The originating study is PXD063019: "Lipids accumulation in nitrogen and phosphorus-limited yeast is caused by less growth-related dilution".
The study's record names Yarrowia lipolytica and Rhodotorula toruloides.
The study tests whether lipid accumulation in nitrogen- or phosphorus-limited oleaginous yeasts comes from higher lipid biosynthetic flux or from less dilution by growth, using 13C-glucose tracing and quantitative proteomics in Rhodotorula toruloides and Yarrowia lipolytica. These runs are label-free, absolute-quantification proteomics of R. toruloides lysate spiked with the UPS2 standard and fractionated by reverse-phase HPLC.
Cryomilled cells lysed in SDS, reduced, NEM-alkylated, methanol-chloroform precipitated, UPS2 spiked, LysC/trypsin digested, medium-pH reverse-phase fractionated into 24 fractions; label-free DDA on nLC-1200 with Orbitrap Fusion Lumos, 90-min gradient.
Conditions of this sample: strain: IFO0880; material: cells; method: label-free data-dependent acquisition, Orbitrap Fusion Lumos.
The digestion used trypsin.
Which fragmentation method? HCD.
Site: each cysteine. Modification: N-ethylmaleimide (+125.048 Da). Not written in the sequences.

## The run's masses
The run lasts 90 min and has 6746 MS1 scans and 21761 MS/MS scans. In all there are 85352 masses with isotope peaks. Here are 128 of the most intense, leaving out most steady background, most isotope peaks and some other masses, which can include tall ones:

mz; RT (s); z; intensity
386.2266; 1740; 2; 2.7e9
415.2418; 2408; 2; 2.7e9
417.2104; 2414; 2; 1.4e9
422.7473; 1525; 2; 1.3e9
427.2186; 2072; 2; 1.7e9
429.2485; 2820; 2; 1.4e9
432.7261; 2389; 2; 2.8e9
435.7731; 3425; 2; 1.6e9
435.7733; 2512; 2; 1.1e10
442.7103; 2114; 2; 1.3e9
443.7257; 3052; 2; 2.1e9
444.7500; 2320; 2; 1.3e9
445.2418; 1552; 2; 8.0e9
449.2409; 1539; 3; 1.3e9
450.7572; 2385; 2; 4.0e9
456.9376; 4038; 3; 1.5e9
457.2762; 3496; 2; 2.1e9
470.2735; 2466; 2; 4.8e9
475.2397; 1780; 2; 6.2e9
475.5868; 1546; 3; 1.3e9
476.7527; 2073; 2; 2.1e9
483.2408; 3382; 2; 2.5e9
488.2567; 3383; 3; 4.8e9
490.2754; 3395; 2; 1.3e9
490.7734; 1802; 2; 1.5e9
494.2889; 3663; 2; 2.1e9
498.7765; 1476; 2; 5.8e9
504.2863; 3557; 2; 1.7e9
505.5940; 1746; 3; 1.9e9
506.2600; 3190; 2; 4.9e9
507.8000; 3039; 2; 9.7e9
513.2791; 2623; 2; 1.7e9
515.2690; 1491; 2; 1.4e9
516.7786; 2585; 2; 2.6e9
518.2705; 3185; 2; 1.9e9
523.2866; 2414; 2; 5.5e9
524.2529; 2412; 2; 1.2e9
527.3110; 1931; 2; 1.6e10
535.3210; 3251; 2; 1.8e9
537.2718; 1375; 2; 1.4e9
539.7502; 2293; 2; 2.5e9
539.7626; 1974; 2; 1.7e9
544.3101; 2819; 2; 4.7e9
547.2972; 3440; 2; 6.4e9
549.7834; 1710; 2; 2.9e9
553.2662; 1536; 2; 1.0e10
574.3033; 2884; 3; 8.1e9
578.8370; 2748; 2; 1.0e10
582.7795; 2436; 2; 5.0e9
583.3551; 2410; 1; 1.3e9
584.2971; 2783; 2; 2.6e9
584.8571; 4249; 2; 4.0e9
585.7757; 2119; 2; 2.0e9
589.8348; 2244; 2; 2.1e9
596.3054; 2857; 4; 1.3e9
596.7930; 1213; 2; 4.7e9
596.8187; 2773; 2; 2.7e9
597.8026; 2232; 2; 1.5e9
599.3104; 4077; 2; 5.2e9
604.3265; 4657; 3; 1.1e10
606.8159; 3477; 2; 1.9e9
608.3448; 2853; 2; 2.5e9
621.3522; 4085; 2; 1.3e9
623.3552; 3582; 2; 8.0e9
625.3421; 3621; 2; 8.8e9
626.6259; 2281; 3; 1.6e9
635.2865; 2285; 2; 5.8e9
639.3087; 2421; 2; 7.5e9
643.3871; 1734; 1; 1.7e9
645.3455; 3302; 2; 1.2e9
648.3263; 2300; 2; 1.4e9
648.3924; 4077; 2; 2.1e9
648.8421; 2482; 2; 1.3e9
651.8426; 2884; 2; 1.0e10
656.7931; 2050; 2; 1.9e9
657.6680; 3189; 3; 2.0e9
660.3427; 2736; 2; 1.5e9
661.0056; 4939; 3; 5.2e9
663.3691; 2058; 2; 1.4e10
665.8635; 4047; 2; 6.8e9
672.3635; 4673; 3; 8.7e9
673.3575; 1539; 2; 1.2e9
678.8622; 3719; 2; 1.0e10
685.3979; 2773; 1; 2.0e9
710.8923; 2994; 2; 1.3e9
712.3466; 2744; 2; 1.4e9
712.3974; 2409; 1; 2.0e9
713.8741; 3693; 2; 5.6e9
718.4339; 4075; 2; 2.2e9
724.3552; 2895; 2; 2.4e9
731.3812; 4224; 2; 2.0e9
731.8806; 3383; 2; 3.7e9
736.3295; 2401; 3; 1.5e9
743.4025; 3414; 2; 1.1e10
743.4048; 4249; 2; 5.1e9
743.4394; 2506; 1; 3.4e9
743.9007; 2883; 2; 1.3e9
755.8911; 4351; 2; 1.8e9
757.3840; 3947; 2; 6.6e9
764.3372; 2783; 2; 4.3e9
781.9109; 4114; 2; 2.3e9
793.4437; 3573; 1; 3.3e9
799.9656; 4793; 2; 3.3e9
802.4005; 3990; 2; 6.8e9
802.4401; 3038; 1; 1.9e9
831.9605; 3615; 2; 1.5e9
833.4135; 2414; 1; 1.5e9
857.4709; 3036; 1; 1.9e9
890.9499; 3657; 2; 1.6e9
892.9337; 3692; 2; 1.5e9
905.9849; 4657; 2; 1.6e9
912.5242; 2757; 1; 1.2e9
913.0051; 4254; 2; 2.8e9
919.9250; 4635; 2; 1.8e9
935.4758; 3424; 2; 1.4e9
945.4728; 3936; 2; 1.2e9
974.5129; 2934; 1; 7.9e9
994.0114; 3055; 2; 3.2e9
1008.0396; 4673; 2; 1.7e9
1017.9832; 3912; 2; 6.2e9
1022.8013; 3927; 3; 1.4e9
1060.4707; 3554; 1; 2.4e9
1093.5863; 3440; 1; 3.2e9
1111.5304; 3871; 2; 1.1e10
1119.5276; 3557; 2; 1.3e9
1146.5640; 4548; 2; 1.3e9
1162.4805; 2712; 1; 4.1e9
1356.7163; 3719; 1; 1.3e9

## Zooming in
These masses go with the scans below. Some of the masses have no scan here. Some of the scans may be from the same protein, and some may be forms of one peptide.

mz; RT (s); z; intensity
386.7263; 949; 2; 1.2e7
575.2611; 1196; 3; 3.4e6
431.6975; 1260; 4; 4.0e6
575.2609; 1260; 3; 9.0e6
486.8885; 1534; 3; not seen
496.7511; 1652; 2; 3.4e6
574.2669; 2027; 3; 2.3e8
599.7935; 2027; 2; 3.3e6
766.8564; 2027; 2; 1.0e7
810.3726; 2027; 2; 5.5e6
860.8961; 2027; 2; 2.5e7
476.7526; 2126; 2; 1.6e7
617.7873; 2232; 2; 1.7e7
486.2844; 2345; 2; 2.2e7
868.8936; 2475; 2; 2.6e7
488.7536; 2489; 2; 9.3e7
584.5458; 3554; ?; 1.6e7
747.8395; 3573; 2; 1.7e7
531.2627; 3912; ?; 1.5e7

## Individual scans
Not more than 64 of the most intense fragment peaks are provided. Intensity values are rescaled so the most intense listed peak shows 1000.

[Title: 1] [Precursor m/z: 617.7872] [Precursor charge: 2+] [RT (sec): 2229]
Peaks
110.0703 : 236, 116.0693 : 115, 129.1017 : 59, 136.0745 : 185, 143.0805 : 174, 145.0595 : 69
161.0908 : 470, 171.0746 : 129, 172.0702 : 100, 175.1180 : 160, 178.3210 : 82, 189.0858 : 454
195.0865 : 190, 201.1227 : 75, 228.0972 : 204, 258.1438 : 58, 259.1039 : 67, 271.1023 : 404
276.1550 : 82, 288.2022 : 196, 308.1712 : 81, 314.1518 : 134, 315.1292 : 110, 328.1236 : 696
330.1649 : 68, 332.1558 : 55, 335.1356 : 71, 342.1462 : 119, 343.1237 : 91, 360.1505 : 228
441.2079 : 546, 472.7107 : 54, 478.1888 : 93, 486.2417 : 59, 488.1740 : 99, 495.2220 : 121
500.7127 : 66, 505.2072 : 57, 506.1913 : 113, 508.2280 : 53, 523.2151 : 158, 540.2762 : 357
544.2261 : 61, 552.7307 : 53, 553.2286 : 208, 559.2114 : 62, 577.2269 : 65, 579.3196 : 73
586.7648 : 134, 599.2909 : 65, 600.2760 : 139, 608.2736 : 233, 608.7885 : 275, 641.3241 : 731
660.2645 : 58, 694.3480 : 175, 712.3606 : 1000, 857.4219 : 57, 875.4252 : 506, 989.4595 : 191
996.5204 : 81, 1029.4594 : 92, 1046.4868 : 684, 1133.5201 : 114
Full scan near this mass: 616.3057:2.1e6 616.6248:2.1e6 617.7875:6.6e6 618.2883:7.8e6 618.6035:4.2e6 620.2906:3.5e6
Peak assignments: 271.1023 = y2 +HD | 328.1236 = y3 +G | 441.2079 = y4 +I | 540.2762 = y5 +V | 641.3241 = y6 +T | 712.3606 = y7 +A | 875.4252 = y8 +Y | 989.4595 = y9 +N | 1046.4868 = y10 +G | 1133.5201 = y11 +S | 189.0858 = b2 +TS | 360.1505 = b4 +GN | 523.2151 = b5 +Y | 694.3480 = y7-H2O | 1029.4594 = y10-NH3 | 171.0746 = b2-H2O | 228.0972 = b3-H2O | 343.1237 = b4-NH3 | 505.2072 = b5-H2O | 506.1913 = b5-NH3 | 577.2269 = b6-NH3 | 161.0908 = a2 | 332.1558 = a4 | 495.2220 = a5 | 145.0595 = internal-SG | 172.0702 = internal-GN | 195.0865 = internal-GH | 201.1227 = internal-TV | 259.1039 = internal-SGN | 308.1712 = internal-IGH | 335.1356 = internal-GNY | 110.0703 = imm. H | 136.0745 = imm. Y
Rank 1: TSGNYATVIGHD, 0.99
Protein: 60S ribosomal protein L2 (FGENESH: predicted gene_1.22, A0A061BIG9)

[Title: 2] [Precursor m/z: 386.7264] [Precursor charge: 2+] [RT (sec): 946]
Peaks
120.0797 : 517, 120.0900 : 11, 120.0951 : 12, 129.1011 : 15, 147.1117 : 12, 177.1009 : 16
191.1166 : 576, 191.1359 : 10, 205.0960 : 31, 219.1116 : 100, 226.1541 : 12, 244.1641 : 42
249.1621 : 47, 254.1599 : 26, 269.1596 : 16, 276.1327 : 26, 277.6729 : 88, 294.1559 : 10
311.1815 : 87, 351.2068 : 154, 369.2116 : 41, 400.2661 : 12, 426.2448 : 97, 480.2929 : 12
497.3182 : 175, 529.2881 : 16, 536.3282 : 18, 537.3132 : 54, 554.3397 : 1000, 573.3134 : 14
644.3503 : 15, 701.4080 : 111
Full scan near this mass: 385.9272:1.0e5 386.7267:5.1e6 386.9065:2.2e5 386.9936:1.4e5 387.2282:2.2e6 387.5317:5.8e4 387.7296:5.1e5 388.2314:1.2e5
Peak assignments: 147.1117 = y1 +K | 244.1641 = y2 +P | 400.2661 = y3 +R | 497.3182 = y4 +P | 249.1621 = y4²⁺ | 554.3397 = y5 +G | 277.6729 = y5²⁺ | 701.4080 = y6 +F | 351.2068 = y6²⁺ | 219.1116 = b2 +AF | 276.1327 = b3 +G | 529.2881 = b5 +PR | 129.1011 = y1-H2O | 226.1541 = y2-H2O | 480.2929 = y4-NH3 | 537.3132 = y5-NH3 | 269.1596 = y5-NH3²⁺ | 191.1166 = a2 | 177.1009 = internal-FG-CO | 205.0960 = internal-FG | 254.1599 = internal-PR | 311.1815 = internal-GPR | 120.0797 = imm. F
Rank 1: AFGPRPK, 0.99
Protein: Large ribosomal subunit protein uL4m (RHTO0S_14e00364g, A0A061BCW8)

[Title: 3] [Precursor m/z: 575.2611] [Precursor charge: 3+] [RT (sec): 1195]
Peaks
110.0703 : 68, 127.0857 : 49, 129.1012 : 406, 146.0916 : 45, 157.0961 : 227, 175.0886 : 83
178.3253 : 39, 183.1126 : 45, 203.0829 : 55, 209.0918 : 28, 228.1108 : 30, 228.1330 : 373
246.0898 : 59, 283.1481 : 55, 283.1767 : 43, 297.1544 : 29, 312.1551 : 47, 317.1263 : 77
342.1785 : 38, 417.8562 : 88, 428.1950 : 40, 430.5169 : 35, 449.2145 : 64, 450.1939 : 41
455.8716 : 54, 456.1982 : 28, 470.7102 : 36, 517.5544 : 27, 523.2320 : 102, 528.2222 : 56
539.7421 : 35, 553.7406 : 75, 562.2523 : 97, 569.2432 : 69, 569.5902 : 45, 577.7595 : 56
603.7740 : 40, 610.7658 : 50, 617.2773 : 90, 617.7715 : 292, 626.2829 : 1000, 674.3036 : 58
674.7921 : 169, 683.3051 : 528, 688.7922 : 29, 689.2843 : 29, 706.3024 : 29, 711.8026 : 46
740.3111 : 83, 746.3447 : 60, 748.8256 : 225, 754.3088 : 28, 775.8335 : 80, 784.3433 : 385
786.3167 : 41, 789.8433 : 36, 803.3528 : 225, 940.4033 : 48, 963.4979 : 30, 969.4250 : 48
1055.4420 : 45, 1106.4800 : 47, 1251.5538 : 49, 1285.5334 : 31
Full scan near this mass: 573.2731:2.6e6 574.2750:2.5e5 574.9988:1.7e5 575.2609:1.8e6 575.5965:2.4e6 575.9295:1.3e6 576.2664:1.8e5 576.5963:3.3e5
Peak assignments: 569.2432 = y6 | 706.3024 = y7 +H | 803.3528 = y8 +P | 940.4033 = y9 +H | 470.7102 = y9²⁺ | 1055.4420 = y10 +D | 528.2222 = y10²⁺ | 577.7595 = y11²⁺ +V | 1251.5538 = y12 +P | 626.2829 = y12²⁺ | 683.3051 = y13²⁺ +N | 748.8256 = y14²⁺ +M | 784.3433 = y15²⁺ +A | 523.2320 = y15³⁺ | 157.0961 = b2 +GV | 228.1330 = b3 +A | 689.2843 = y7-NH3 | 786.3167 = y8-NH3 | 617.2773 = y12-H2O²⁺ | 617.7715 = y12-NH3²⁺ | 674.3036 = y13-H2O²⁺ | 674.7921 = y13-NH3²⁺ | 740.3111 = y14-NH3²⁺ | 775.8335 = y15-NH3²⁺ | 456.1982 = b5-NH3 | 129.1012 = a2 | 569.5902 = p-NH3³⁺ | 175.0886 = internal-AM-CO | 203.0829 = internal-AM | 246.0898 = internal-MN | 312.1551 = internal-PVD | 317.1263 = internal-AMN | 449.2145 = internal-PVDH | 110.0703 = imm. H
Rank 1: GVAMNPVDHPHGGGNHQ, 0.99
Protein: 60S ribosomal protein L2 (FGENESH: predicted gene_1.22, A0A061BIG9)

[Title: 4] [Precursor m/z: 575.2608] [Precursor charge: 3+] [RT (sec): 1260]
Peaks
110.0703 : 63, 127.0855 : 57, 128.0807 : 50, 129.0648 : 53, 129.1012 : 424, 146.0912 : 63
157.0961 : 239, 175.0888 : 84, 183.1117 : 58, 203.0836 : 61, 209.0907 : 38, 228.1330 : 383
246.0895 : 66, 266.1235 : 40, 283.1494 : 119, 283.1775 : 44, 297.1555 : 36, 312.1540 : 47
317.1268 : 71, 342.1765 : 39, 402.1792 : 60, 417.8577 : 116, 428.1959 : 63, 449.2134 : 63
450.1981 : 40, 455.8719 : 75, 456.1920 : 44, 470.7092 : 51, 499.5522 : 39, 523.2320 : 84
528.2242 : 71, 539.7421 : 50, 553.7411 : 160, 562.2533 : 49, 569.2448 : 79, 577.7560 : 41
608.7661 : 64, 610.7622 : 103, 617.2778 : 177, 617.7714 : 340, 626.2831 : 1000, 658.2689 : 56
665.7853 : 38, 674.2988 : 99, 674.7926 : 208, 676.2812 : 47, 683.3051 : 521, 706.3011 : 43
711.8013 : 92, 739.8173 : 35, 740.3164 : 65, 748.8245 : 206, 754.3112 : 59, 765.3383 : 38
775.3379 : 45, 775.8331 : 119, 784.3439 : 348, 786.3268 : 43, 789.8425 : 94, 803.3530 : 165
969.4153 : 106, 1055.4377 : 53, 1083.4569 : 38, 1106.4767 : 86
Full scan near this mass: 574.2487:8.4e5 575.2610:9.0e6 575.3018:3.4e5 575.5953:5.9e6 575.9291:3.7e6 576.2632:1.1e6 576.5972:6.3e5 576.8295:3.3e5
Same precursor as scan 3. Shared peaks include scan 3's y10, y10²⁺, y11²⁺, y12²⁺, y13²⁺, y14²⁺, y15²⁺ and y15³⁺.
Peak assignments: 569.2448 = y6 | 706.3011 = y7 +H | 803.3530 = y8 +P | 402.1792 = y8²⁺ | 470.7092 = y9²⁺ +H | 1055.4377 = y10 +D | 528.2242 = y10²⁺ | 577.7560 = y11²⁺ +V | 626.2831 = y12²⁺ +P | 683.3051 = y13²⁺ +N | 748.8245 = y14²⁺ +M | 499.5522 = y14³⁺ | 784.3439 = y15²⁺ +A | 523.2320 = y15³⁺ | 157.0961 = b2 +GV | 228.1330 = b3 +A | 129.0648 = y1-H2O | 266.1235 = y2-H2O | 786.3268 = y8-NH3 | 617.2778 = y12-H2O²⁺ | 617.7714 = y12-NH3²⁺ | 674.2988 = y13-H2O²⁺ | 674.7926 = y13-NH3²⁺ | 739.8173 = y14-H2O²⁺ | 740.3164 = y14-NH3²⁺ | 775.3379 = y15-H2O²⁺ | 775.8331 = y15-NH3²⁺ | 456.1920 = b5-NH3 | 129.1012 = a2 | 175.0888 = internal-AM-CO | 203.0836 = internal-AM | 246.0895 = internal-MN | 312.1540 = internal-PVD | 317.1268 = internal-AMN | 449.2134 = internal-PVDH | 110.0703 = imm. H
Rank 1: GVAMNPVDHPHGGGNHQ, 0.99
Protein: 60S ribosomal protein L2 (FGENESH: predicted gene_1.22, A0A061BIG9)

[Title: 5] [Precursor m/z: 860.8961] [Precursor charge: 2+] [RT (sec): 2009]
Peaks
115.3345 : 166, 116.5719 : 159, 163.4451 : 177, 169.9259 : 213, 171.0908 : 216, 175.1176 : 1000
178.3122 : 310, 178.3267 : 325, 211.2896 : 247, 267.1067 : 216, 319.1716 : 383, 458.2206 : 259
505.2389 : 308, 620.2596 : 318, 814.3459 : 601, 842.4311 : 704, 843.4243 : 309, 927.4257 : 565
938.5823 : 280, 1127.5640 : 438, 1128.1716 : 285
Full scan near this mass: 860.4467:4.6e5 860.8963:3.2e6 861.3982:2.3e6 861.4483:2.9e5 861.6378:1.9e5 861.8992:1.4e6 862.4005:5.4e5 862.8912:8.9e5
Against scan 1, this peptide measures about 486.22 Da heavier. Shifted by that mass: that scan's y3 to 814.3459 (y8 here), y4 to 927.4257 (y9 here), y6 to 1127.5640 (y11 here).
Peak assignments: 175.1176 = y1 +R | 319.1716 = y3 +SG | 505.2389 = y5 +AD | 620.2596 = y6 +D | 814.3459 = y8 +GH | 927.4257 = y9 +I | 1127.5640 = y11 +TV
Rank 1: TSGNYATVIGHDADSGR, 0.90
Protein: 60S ribosomal protein L2 (FGENESH: predicted gene_1.22, A0A061BIG9)

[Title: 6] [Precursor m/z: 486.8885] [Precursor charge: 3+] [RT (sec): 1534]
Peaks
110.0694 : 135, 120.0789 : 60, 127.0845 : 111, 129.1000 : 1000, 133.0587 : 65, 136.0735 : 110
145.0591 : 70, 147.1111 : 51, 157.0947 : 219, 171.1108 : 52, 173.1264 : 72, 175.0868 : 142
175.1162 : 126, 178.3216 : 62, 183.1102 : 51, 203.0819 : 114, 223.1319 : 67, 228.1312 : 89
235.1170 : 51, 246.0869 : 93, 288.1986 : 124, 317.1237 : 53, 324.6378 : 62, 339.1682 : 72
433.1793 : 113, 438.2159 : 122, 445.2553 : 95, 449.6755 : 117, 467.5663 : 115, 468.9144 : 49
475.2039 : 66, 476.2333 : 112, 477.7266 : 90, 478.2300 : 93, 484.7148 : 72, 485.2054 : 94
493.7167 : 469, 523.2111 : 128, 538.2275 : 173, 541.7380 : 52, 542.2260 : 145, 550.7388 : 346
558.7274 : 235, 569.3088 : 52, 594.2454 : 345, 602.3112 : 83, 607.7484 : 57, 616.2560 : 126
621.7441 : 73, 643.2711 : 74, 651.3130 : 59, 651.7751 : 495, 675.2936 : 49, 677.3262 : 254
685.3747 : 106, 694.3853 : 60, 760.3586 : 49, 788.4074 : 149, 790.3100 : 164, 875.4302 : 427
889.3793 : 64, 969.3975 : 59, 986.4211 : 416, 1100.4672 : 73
Compared with scan 4, this peptide measures about 265.12 Da lighter. Recurring here: that scan's b2 and b3. Shifted by that mass, divided by the ion's charge: that scan's y8 to 538.2275 (y6 here), y10 to 790.3100 (y8 here), y12²⁺ to 493.7167 (y10²⁺ here), y13²⁺ to 550.7388 (y11²⁺ here), y14²⁺ to 616.2560 (y12²⁺ here).
Peak assignments: 133.0587 = y1 +N | 538.2275 = y6 | 790.3100 = y8 +DH | 889.3793 = y9 +V | 986.4211 = y10 +P | 493.7167 = y10²⁺ | 1100.4672 = y11 +N | 550.7388 = y11²⁺ | 616.2560 = y12²⁺ +M | 651.7751 = y13²⁺ +A | 157.0947 = b2 +GV | 228.1312 = b3 +A | 969.3975 = y10-NH3 | 484.7148 = y10-H2O²⁺ | 485.2054 = y10-NH3²⁺ | 541.7380 = y11-H2O²⁺ | 542.2260 = y11-NH3²⁺ | 607.7484 = y12-NH3²⁺ | 651.3130 = b7-H2O | 129.1000 = a2 | 171.1108 = internal-VA | 175.0868 = internal-AM-CO | 203.0819 = internal-AM | 235.1170 = internal-HP | 246.0869 = internal-MN | 317.1237 = internal-AMN | 110.0694 = imm. H
Rank 1: GVAMNPVDHPHGGGN, 0.99
Protein: 60S ribosomal protein L2 (FGENESH: predicted gene_1.22, A0A061BIG9)

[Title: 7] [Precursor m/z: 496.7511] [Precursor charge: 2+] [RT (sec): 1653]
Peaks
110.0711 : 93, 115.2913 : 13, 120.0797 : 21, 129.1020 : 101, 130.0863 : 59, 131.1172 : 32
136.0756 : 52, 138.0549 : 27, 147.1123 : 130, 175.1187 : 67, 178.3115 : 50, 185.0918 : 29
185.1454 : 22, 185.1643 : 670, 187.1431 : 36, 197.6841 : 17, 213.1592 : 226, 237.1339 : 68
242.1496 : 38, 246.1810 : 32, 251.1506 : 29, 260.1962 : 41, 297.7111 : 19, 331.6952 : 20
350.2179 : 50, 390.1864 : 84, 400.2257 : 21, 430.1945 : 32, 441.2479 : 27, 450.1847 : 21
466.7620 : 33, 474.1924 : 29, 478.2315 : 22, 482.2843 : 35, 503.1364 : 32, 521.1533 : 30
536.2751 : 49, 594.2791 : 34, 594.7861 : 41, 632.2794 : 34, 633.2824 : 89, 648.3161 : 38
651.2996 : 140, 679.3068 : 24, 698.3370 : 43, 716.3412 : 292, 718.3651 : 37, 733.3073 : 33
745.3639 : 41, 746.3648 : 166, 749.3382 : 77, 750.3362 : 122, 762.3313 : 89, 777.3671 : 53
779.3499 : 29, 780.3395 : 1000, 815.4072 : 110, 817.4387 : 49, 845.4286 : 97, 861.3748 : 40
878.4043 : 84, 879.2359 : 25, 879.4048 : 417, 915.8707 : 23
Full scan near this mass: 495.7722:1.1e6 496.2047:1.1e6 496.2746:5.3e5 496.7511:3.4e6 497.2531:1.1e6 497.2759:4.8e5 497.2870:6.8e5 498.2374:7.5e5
Peak assignments: 147.1123 = y1 +K | 260.1962 = y2 +L | 536.2751 = y4 +M[Oxidation]E | 651.2996 = y5 +D | 780.3395 = y6 +E | 879.4048 = y7 +V | 213.1592 = b2 +IV | 733.3073 = b6 | 129.1020 = y1-H2O | 130.0863 = y1-NH3 | 633.2824 = y5-H2O | 716.3412 = y6-CH4SO | 762.3313 = y6-H2O | 815.4072 = y7-CH4SO | 185.1643 = a2 | 521.1533 = internal-EDM[Oxidation]E
Rank 1: IVEDM[Oxidation]ELK, 0.99
Protein: F-actin-capping protein subunit beta (FGENESH: predicted gene_10.7, A0A0K3CI44)

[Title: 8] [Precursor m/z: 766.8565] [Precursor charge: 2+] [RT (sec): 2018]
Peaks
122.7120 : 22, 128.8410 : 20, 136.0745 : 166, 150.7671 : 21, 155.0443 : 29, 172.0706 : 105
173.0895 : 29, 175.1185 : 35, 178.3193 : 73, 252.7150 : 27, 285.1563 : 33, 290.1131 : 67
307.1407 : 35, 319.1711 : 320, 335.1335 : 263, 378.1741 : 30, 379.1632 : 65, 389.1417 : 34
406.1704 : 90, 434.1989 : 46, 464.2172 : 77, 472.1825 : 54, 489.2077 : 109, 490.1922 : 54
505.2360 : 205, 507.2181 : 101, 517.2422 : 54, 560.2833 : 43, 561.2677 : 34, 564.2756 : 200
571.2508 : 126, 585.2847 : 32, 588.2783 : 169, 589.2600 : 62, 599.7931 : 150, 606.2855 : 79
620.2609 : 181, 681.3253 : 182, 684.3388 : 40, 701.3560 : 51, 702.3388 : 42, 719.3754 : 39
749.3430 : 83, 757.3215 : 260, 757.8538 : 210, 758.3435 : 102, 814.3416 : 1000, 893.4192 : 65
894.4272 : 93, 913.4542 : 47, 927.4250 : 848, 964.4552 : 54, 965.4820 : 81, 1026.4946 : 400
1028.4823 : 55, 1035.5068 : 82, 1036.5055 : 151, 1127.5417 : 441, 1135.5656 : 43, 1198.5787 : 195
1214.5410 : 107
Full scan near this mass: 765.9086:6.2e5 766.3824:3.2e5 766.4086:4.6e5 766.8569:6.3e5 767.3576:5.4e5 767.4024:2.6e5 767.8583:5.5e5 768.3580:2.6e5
Relative to scan 5, the neutral mass is about 188.08 Da lighter. The two peak together, so the shorter may have broken off the longer in the ion source. The peaks in common include scan 5's y1, y3, y5, y6, y8, y9 and y11.
Peak assignments: 175.1185 = y1 +R | 319.1711 = y3 +SG | 434.1989 = y4 +D | 505.2360 = y5 +A | 620.2609 = y6 +D | 757.3215 = y7 +H | 379.1632 = y7²⁺ | 814.3416 = y8 +G | 927.4250 = y9 +I | 464.2172 = y9²⁺ | 1026.4946 = y10 +V | 1127.5417 = y11 +T | 564.2756 = y11²⁺ | 1198.5787 = y12 +A | 599.7931 = y12²⁺ | 681.3253 = y13²⁺ +Y | 172.0706 = b2 +GN | 335.1335 = b3 +Y | 406.1704 = b4 +A | 507.2181 = b5 +T | 606.2855 = b6 +V | 719.3754 = b7 +I | 913.4542 = b9 +GH | 1028.4823 = b10 +D | 1214.5410 = b12 +AD | 155.0443 = b2-NH3 | 389.1417 = b4-NH3 | 489.2077 = b5-H2O | 490.1922 = b5-NH3 | 588.2783 = b6-H2O | 589.2600 = b6-NH3 | 701.3560 = b7-H2O | 702.3388 = b7-NH3 | 307.1407 = a3 | 378.1741 = a4 | 757.8538 = p-H2O²⁺ | 758.3435 = p-NH3²⁺ | 136.0745 = imm. Y
Rank 1: GNYATVIGHDADSGR, 0.99
Protein: 60S ribosomal protein L2 (FGENESH: predicted gene_1.22, A0A061BIG9)

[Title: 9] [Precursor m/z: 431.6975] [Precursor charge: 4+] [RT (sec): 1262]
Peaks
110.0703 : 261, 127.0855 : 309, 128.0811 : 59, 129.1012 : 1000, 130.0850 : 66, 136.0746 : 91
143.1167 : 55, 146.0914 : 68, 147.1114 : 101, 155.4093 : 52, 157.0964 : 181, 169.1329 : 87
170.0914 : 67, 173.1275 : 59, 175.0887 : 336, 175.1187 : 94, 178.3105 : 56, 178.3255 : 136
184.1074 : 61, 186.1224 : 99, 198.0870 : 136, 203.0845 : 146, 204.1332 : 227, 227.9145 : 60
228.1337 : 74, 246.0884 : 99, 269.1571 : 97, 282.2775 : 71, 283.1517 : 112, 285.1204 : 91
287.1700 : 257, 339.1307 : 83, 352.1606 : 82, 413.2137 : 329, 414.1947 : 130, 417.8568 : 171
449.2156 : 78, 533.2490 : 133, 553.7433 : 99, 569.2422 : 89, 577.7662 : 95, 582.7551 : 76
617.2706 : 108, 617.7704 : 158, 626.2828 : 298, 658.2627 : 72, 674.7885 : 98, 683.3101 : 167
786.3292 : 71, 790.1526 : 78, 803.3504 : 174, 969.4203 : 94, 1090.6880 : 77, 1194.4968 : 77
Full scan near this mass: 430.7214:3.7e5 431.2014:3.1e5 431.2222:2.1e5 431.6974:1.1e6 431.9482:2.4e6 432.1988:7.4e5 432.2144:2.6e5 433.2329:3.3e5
The same neutral mass as scan 4, in a different charge state and at about the same time. Shared peaks include scan 4's b2, b3, y6, y8, y12²⁺ and y13²⁺.
Peak assignments: 569.2422 = y6 | 285.1204 = y6²⁺ | 803.3504 = y8 +PH | 626.2828 = y12²⁺ | 417.8568 = y12³⁺ | 683.3101 = y13²⁺ +N | 157.0964 = b2 +GV | 228.1337 = b3 +A | 786.3292 = y8-NH3 | 617.2706 = y12-H2O²⁺ | 617.7704 = y12-NH3²⁺ | 674.7885 = y13-NH3²⁺ | 129.1012 = a2 | 175.0887 = internal-AM-CO | 203.0845 = internal-AM | 246.0884 = internal-MN | 352.1606 = internal-VDH | 449.2156 = internal-PVDH | 110.0703 = imm. H
Rank 1: GVAMNPVDHPHGGGNHQ, 0.90
Protein: 60S ribosomal protein L2 (FGENESH: predicted gene_1.22, A0A061BIG9)

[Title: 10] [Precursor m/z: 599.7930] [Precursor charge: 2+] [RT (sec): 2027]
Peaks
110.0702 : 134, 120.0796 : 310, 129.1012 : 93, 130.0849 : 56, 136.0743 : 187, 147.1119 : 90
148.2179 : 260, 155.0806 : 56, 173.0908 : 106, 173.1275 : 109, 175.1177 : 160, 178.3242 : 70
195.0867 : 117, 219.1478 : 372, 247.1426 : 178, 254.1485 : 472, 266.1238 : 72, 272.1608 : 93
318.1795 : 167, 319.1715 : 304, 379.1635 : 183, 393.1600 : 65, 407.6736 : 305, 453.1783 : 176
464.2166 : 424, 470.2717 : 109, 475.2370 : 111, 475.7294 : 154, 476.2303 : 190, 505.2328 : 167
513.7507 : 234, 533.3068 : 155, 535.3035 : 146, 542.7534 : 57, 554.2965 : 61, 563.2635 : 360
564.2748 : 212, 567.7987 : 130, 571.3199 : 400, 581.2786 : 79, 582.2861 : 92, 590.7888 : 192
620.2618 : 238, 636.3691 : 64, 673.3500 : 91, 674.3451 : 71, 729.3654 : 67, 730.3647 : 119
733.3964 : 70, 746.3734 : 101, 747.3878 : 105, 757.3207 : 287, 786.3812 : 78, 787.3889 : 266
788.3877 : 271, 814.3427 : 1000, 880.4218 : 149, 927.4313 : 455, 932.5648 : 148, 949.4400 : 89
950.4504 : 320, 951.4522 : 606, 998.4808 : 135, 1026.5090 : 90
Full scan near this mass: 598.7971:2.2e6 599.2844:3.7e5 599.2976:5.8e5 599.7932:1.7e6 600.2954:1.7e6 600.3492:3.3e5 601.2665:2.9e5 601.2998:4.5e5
Against scan 8, the neutral mass is about 334.13 Da lighter. The two peak together, so the shorter may have broken off the longer in the ion source. The peaks in common include that scan's y5, y6, y7, y7²⁺, y8, y9, y9²⁺ and y11²⁺. Shifted by that mass: that scan's b5 to 173.0908 (b2 here), b6 to 272.1608 (b3 here), b12 to 880.4218 (b9 here).
Peak assignments: 175.1177 = y1 +R | 319.1715 = y3 +SG | 505.2328 = y5 +AD | 620.2618 = y6 +D | 757.3207 = y7 +H | 379.1635 = y7²⁺ | 814.3427 = y8 +G | 407.6736 = y8²⁺ | 927.4313 = y9 +I | 464.2166 = y9²⁺ | 513.7507 = y10²⁺ +V | 564.2748 = y11²⁺ +T | 173.0908 = b2 +AT | 272.1608 = b3 +V | 880.4218 = b9 | 155.0806 = b2-H2O | 254.1485 = b3-H2O | 949.4400 = b10-H2O | 590.7888 = p-H2O²⁺ | 195.0867 = internal-GH | 110.0702 = imm. H
Rank 1: ATVIGHDADSGR, 0.99
Protein: 60S ribosomal protein L2 (FGENESH: predicted gene_1.22, A0A061BIG9)

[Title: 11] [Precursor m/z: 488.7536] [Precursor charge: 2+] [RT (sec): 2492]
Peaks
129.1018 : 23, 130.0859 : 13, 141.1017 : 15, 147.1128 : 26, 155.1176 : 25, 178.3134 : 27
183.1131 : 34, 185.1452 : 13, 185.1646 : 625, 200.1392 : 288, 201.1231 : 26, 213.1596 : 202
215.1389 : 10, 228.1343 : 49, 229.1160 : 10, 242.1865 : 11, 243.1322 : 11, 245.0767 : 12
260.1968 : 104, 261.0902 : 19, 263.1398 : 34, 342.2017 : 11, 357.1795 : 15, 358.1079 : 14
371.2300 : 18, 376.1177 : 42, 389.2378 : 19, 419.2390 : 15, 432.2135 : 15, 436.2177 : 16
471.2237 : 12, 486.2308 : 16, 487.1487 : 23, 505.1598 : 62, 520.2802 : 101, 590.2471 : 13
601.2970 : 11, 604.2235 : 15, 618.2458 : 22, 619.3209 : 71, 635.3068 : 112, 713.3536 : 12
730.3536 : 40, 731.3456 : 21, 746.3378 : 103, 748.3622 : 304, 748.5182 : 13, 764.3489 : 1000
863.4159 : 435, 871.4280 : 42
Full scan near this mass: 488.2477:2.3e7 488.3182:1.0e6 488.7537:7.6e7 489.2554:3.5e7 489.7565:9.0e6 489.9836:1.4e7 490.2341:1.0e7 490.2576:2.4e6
Relative to scan 7, the neutral mass is about 16.00 Da lighter. The peaks in common include scan 7's b2, y1 and y2. Shifted by that mass: scan 7's y4 to 520.2802, y5 to 635.3068, y6 to 764.3489, y7 to 863.4159.
Peak assignments: 147.1128 = y1 +K | 260.1968 = y2 +L | 389.2378 = y3 +E | 520.2802 = y4 +M | 635.3068 = y5 +D | 764.3489 = y6 +E | 863.4159 = y7 +V | 432.2135 = y7²⁺ | 213.1596 = b2 +IV | 342.2017 = b3 +E | 129.1018 = y1-H2O | 130.0859 = y1-NH3 | 242.1865 = y2-H2O | 371.2300 = y3-H2O | 746.3378 = y6-H2O | 185.1646 = a2 | 201.1231 = internal-VE-CO | 215.1389 = internal-EL-CO | 229.1160 = internal-VE | 243.1322 = internal-EL | 245.0767 = internal-ED | 261.0902 = internal-ME | 358.1079 = internal-EDM-H2O | 376.1177 = internal-EDM | 505.1598 = internal-EDME
Rank 1: IVEDMELK, 0.99
Protein: F-actin-capping protein subunit beta (FGENESH: predicted gene_10.7, A0A0K3CI44)

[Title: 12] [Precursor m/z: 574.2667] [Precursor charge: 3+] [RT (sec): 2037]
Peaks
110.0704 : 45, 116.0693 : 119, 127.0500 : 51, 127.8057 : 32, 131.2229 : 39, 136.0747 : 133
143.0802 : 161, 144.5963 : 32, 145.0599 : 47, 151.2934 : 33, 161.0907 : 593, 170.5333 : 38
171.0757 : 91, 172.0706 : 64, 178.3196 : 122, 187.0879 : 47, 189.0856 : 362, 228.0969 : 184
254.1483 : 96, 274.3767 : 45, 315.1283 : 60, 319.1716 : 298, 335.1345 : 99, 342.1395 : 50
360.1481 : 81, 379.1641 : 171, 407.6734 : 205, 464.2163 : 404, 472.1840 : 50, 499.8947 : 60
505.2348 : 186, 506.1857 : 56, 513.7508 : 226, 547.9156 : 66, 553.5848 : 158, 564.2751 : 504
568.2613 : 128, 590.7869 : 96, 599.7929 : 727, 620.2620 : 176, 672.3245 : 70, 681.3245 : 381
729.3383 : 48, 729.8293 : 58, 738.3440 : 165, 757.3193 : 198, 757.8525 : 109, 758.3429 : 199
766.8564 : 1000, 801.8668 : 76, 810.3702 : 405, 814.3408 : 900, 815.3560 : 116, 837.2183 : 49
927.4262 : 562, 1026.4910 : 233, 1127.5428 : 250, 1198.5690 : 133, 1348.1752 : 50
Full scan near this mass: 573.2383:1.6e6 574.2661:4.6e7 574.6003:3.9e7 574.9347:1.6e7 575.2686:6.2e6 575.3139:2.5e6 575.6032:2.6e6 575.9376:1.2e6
The same neutral mass as scan 5, in a different charge state and at about the same time. The peaks in common include that scan's y3, y5, y6, y8, y9 and y11.
Peak assignments: 319.1716 = y3 +SGR | 505.2348 = y5 +AD | 620.2620 = y6 +D | 757.3193 = y7 +H | 379.1641 = y7²⁺ | 814.3408 = y8 +G | 407.6734 = y8²⁺ | 927.4262 = y9 +I | 464.2163 = y9²⁺ | 1026.4910 = y10 +V | 513.7508 = y10²⁺ | 1127.5428 = y11 +T | 564.2751 = y11²⁺ | 1198.5690 = y12 +A | 599.7929 = y12²⁺ | 681.3245 = y13²⁺ +Y | 738.3440 = y14²⁺ +N | 766.8564 = y15²⁺ +G | 810.3702 = y16²⁺ +S | 189.0856 = b2 +TS | 360.1481 = b4 +GN | 590.7869 = y12-H2O²⁺ | 672.3245 = y13-H2O²⁺ | 729.3383 = y14-H2O²⁺ | 729.8293 = y14-NH3²⁺ | 757.8525 = y15-H2O²⁺ | 758.3429 = y15-NH3²⁺ | 171.0757 = b2-H2O | 228.0969 = b3-H2O | 342.1395 = b4-H2O | 506.1857 = b5-NH3 | 161.0907 = a2 | 568.2613 = p-H2O³⁺ | 127.0500 = internal-SG-H2O | 145.0599 = internal-SG | 172.0706 = internal-GN | 335.1345 = internal-GNY | 110.0704 = imm. H | 136.0747 = imm. Y
Rank 1: TSGNYATVIGHDADSGR, 0.99
Protein: 60S ribosomal protein L2 (FGENESH: predicted gene_1.22, A0A061BIG9)

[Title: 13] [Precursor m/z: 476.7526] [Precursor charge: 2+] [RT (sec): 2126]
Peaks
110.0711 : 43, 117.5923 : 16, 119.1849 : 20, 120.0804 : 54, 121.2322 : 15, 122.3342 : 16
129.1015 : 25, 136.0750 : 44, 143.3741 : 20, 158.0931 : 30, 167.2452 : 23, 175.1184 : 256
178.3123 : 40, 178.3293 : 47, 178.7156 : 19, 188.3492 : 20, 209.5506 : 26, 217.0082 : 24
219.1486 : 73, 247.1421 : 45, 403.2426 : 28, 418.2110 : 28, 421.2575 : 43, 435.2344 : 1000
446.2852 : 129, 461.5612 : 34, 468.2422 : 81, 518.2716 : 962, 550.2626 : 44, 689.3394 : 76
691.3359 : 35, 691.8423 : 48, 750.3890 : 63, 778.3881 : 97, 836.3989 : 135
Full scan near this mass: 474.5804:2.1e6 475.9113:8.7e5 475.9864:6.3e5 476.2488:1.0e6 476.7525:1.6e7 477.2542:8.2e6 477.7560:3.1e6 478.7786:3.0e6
Peak assignments: 175.1184 = y1 +R | 435.2344 = y3 +PY | 550.2626 = y4 +D | 247.1421 = b2 +VF | 403.2426 = b3 +R | 518.2716 = b4 +D | 778.3881 = b6 +PY | 158.0931 = y1-NH3 | 418.2110 = y3-NH3 | 689.3394 = y5-NH3 | 836.3989 = y6-NH3 | 219.1486 = a2 | 750.3890 = a6 | 468.2422 = p-NH3²⁺ | 120.0804 = imm. F | 136.0750 = imm. Y
Rank 1: VFRDPYR, 0.90
Protein: 60S ribosomal protein L2 (FGENESH: predicted gene_1.22, A0A061BIG9)

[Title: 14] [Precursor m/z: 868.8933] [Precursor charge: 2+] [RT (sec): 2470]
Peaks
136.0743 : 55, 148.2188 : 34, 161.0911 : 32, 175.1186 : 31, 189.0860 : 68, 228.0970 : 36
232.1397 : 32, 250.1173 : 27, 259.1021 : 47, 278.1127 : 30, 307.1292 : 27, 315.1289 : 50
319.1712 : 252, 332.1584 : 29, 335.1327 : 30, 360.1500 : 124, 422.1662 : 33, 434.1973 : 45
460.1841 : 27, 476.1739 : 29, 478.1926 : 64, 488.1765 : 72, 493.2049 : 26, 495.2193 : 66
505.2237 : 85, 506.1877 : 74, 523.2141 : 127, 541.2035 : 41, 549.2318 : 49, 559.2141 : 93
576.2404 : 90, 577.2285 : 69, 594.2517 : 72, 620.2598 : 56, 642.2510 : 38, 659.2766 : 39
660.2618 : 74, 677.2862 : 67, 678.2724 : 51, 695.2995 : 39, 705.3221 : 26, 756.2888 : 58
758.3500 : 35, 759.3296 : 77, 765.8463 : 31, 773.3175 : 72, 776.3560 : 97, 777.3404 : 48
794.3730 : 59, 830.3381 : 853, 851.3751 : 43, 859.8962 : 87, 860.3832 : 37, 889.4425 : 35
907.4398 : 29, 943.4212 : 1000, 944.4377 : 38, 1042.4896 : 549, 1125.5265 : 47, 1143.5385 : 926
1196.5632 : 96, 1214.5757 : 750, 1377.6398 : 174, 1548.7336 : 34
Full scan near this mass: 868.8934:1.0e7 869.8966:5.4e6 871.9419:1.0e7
Compared with scan 12, this peptide measures about 15.99 Da heavier. The peaks in common include scan 12's b2, b4, y3 and y6. Moved by the same mass: that scan's y7 to 773.3175, y8 to 830.3381, y9 to 943.4212, y10 to 1042.4896, y11 to 1143.5385.
Peak assignments: 175.1186 = y1 +R | 232.1397 = y2 +G | 319.1712 = y3 +S | 434.1973 = y4 +D | 620.2598 = y6 +DA | 773.3175 = y7 +H[Oxidation] | 830.3381 = y8 +G | 943.4212 = y9 +I | 1042.4896 = y10 +V | 1143.5385 = y11 +T | 1214.5757 = y12 +A | 1377.6398 = y13 +Y | 189.0860 = b2 +TS | 360.1500 = b4 +GN | 523.2141 = b5 +Y | 594.2517 = b6 +A | 695.2995 = b7 +T | 794.3730 = b8 +V | 756.2888 = y7-NH3 | 1125.5265 = y11-H2O | 1196.5632 = y12-H2O | 765.8463 = y15-H2O²⁺ | 228.0970 = b3-H2O | 506.1877 = b5-NH3 | 576.2404 = b6-H2O | 577.2285 = b6-NH3 | 677.2862 = b7-H2O | 678.2724 = b7-NH3 | 776.3560 = b8-H2O | 777.3404 = b8-NH3 | 889.4425 = b9-H2O | 161.0911 = a2 | 332.1584 = a4 | 495.2193 = a5 | 859.8962 = p-H2O²⁺ | 860.3832 = p-NH3²⁺ | 250.1173 = internal-NY-CO | 259.1021 = internal-SGN | 278.1127 = internal-NY | 335.1327 = internal-GNY | 422.1662 = internal-SGNY | 136.0743 = imm. Y
Rank 1: TSGNYATVIGH[Oxidation]DADSGR, 0.75
Protein: 60S ribosomal protein L2 (FGENESH: predicted gene_1.22, A0A061BIG9), if the peptide is right

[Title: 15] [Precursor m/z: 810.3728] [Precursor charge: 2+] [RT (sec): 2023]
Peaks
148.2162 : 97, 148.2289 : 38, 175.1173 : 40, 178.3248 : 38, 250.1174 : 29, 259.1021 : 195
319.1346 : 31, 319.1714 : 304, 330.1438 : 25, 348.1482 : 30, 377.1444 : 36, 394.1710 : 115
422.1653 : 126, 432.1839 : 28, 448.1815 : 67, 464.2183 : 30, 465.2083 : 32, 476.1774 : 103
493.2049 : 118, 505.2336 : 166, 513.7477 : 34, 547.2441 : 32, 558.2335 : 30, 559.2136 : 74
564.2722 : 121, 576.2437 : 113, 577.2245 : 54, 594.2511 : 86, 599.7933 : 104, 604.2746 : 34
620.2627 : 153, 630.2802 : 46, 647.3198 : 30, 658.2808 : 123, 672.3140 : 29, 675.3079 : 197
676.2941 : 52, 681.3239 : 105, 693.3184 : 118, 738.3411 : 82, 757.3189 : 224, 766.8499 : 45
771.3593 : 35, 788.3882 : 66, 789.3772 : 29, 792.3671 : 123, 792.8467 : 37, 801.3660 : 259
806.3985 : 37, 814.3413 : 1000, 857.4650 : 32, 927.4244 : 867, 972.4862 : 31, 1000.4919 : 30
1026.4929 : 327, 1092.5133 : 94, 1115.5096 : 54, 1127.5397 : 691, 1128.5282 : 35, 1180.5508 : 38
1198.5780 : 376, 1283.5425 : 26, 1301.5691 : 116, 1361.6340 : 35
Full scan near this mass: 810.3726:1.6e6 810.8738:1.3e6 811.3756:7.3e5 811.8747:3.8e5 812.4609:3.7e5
Against scan 8, this peptide measures about 87.03 Da heavier. The two peak together, so the shorter may have broken off the longer in the ion source. Recurring here: that scan's y9, y9²⁺, y10, y11, y11²⁺, y12, y12²⁺ and y13²⁺. Shifted by that mass: scan 8's b2 to 259.1021 (b3 here), b3 to 422.1653 (b4 here), b4 to 493.2049 (b5 here), b5 to 594.2511 (b6 here), b6 to 693.3184 (b7 here).
Peak assignments: 175.1173 = y1 +R | 319.1714 = y3 +SG | 505.2336 = y5 +AD | 620.2627 = y6 +D | 757.3189 = y7 +H | 814.3413 = y8 +G | 927.4244 = y9 +I | 464.2183 = y9²⁺ | 1026.4929 = y10 +V | 513.7477 = y10²⁺ | 1127.5397 = y11 +T | 564.2722 = y11²⁺ | 1198.5780 = y12 +A | 599.7933 = y12²⁺ | 1361.6340 = y13 +Y | 681.3239 = y13²⁺ | 738.3411 = y14²⁺ +N | 766.8499 = y15²⁺ +G | 259.1021 = b3 +SGN | 422.1653 = b4 +Y | 493.2049 = b5 +A | 594.2511 = b6 +T | 693.3184 = b7 +V | 806.3985 = b8 +I | 1000.4919 = b10 +GH | 1115.5096 = b11 +D | 1301.5691 = b13 +AD | 1180.5508 = y12-H2O | 672.3140 = y13-H2O²⁺ | 476.1774 = b5-NH3 | 576.2437 = b6-H2O | 577.2245 = b6-NH3 | 675.3079 = b7-H2O | 676.2941 = b7-NH3 | 788.3882 = b8-H2O | 789.3772 = b8-NH3 | 1283.5425 = b13-H2O | 394.1710 = a4 | 465.2083 = a5 | 972.4862 = a10 | 801.3660 = p-H2O²⁺
Rank 1: SGNYATVIGHDADSGR, 0.99
Protein: 60S ribosomal protein L2 (FGENESH: predicted gene_1.22, A0A061BIG9)

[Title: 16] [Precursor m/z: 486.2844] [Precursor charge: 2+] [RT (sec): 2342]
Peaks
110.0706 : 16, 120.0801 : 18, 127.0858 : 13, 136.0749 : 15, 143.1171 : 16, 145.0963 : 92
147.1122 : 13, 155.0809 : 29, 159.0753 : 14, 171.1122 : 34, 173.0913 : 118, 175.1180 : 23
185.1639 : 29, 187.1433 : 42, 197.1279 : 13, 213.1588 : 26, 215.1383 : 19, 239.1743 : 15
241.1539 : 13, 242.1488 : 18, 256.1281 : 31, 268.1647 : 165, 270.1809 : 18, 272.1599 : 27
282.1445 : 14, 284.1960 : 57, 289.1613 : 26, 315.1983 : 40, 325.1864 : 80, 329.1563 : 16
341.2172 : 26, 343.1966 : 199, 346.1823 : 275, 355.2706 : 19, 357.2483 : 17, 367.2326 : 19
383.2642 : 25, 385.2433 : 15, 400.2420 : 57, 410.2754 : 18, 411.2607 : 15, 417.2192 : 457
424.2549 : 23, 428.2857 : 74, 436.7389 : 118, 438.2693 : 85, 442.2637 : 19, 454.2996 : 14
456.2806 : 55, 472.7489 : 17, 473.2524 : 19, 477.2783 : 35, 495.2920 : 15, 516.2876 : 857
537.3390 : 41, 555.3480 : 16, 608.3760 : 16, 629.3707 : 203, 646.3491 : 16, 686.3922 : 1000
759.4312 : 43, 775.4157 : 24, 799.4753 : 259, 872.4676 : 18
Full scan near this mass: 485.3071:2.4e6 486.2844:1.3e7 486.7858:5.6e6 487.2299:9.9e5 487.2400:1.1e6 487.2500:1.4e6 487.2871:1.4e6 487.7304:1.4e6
Peak assignments: 175.1180 = y1 +R | 289.1613 = y3 +GG | 346.1823 = y4 +G | 417.2192 = y5 +A | 516.2876 = y6 +V | 629.3707 = y7 +I | 686.3922 = y8 +G | 799.4753 = y9 +I | 400.2420 = y9²⁺ | 173.0913 = b2 +AT | 343.1966 = b4 +IG | 456.2806 = b5 +I | 555.3480 = b6 +V | 329.1563 = y4-NH3 | 155.0809 = b2-H2O | 268.1647 = b3-H2O | 325.1864 = b4-H2O | 438.2693 = b5-H2O | 537.3390 = b6-H2O | 608.3760 = b7-H2O | 145.0963 = a2 | 428.2857 = a5 | 477.2783 = p-H2O²⁺ | 143.1171 = internal-IG-CO | 171.1122 = internal-IG | 185.1639 = internal-IV-CO | 187.1433 = internal-TI-CO | 197.1279 = internal-TI-H2O | 213.1588 = internal-IV | 215.1383 = internal-TI | 270.1809 = internal-GIV | 272.1599 = internal-TIG | 284.1960 = internal-IGI | 341.2172 = internal-GIVA | 383.2642 = internal-IGIV | 385.2433 = internal-TIGI
Rank 1: ATIGIVAGGGR, 0.99
Protein: 60S ribosomal protein L2 (FGENESH: predicted gene_1.22, A0A061BIG9)

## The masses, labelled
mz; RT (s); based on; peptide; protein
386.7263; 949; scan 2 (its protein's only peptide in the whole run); AFGPRPK; Large ribosomal subunit protein uL4m (A0A061BCW8) (rests on one peptide)
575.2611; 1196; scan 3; GVAMNPVDHPHGGGNHQ; 60S ribosomal protein L2 (A0A061BIG9)
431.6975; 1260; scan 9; GVAMNPVDHPHGGGNHQ; 60S ribosomal protein L2 (A0A061BIG9)
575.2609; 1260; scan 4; GVAMNPVDHPHGGGNHQ; 60S ribosomal protein L2 (A0A061BIG9)
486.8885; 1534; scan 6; GVAMNPVDHPHGGGN; 60S ribosomal protein L2 (A0A061BIG9)
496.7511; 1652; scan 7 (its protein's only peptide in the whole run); IVEDM[Oxidation]ELK; F-actin-capping protein subunit beta (A0A0K3CI44) (rests on one peptide)
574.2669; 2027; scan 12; TSGNYATVIGHDADSGR; 60S ribosomal protein L2 (A0A061BIG9)
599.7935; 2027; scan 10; ATVIGHDADSGR; 60S ribosomal protein L2 (A0A061BIG9)
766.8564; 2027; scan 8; GNYATVIGHDADSGR; 60S ribosomal protein L2 (A0A061BIG9)
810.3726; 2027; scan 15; SGNYATVIGHDADSGR; 60S ribosomal protein L2 (A0A061BIG9)
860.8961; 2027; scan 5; TSGNYATVIGHDADSGR; 60S ribosomal protein L2 (A0A061BIG9)
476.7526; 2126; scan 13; VFRDPYR; 60S ribosomal protein L2 (A0A061BIG9)
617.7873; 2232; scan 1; TSGNYATVIGHD; 60S ribosomal protein L2 (A0A061BIG9)
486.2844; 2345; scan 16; ATIGIVAGGGR; 60S ribosomal protein L2 (A0A061BIG9)
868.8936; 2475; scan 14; TSGNYATVIGH[Oxidation]DADSGR (uncertain); 60S ribosomal protein L2 (A0A061BIG9), if the peptide is right
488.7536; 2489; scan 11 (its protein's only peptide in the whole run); IVEDMELK; F-actin-capping protein subunit beta (A0A0K3CI44) (rests on one peptide)
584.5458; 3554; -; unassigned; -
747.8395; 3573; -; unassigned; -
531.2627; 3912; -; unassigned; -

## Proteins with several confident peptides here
- Scans 1, 3, 4, 5, 6, 8, 9, 10, 12, 13, 15 and 16: 9 peptides of 60S ribosomal protein L2 (FGENESH: predicted gene_1.22, A0A061BIG9). These scans cover residues 61-67, 128-144, 163-173 and 200-216 of its 254 residues. Scan 14 may belong here too.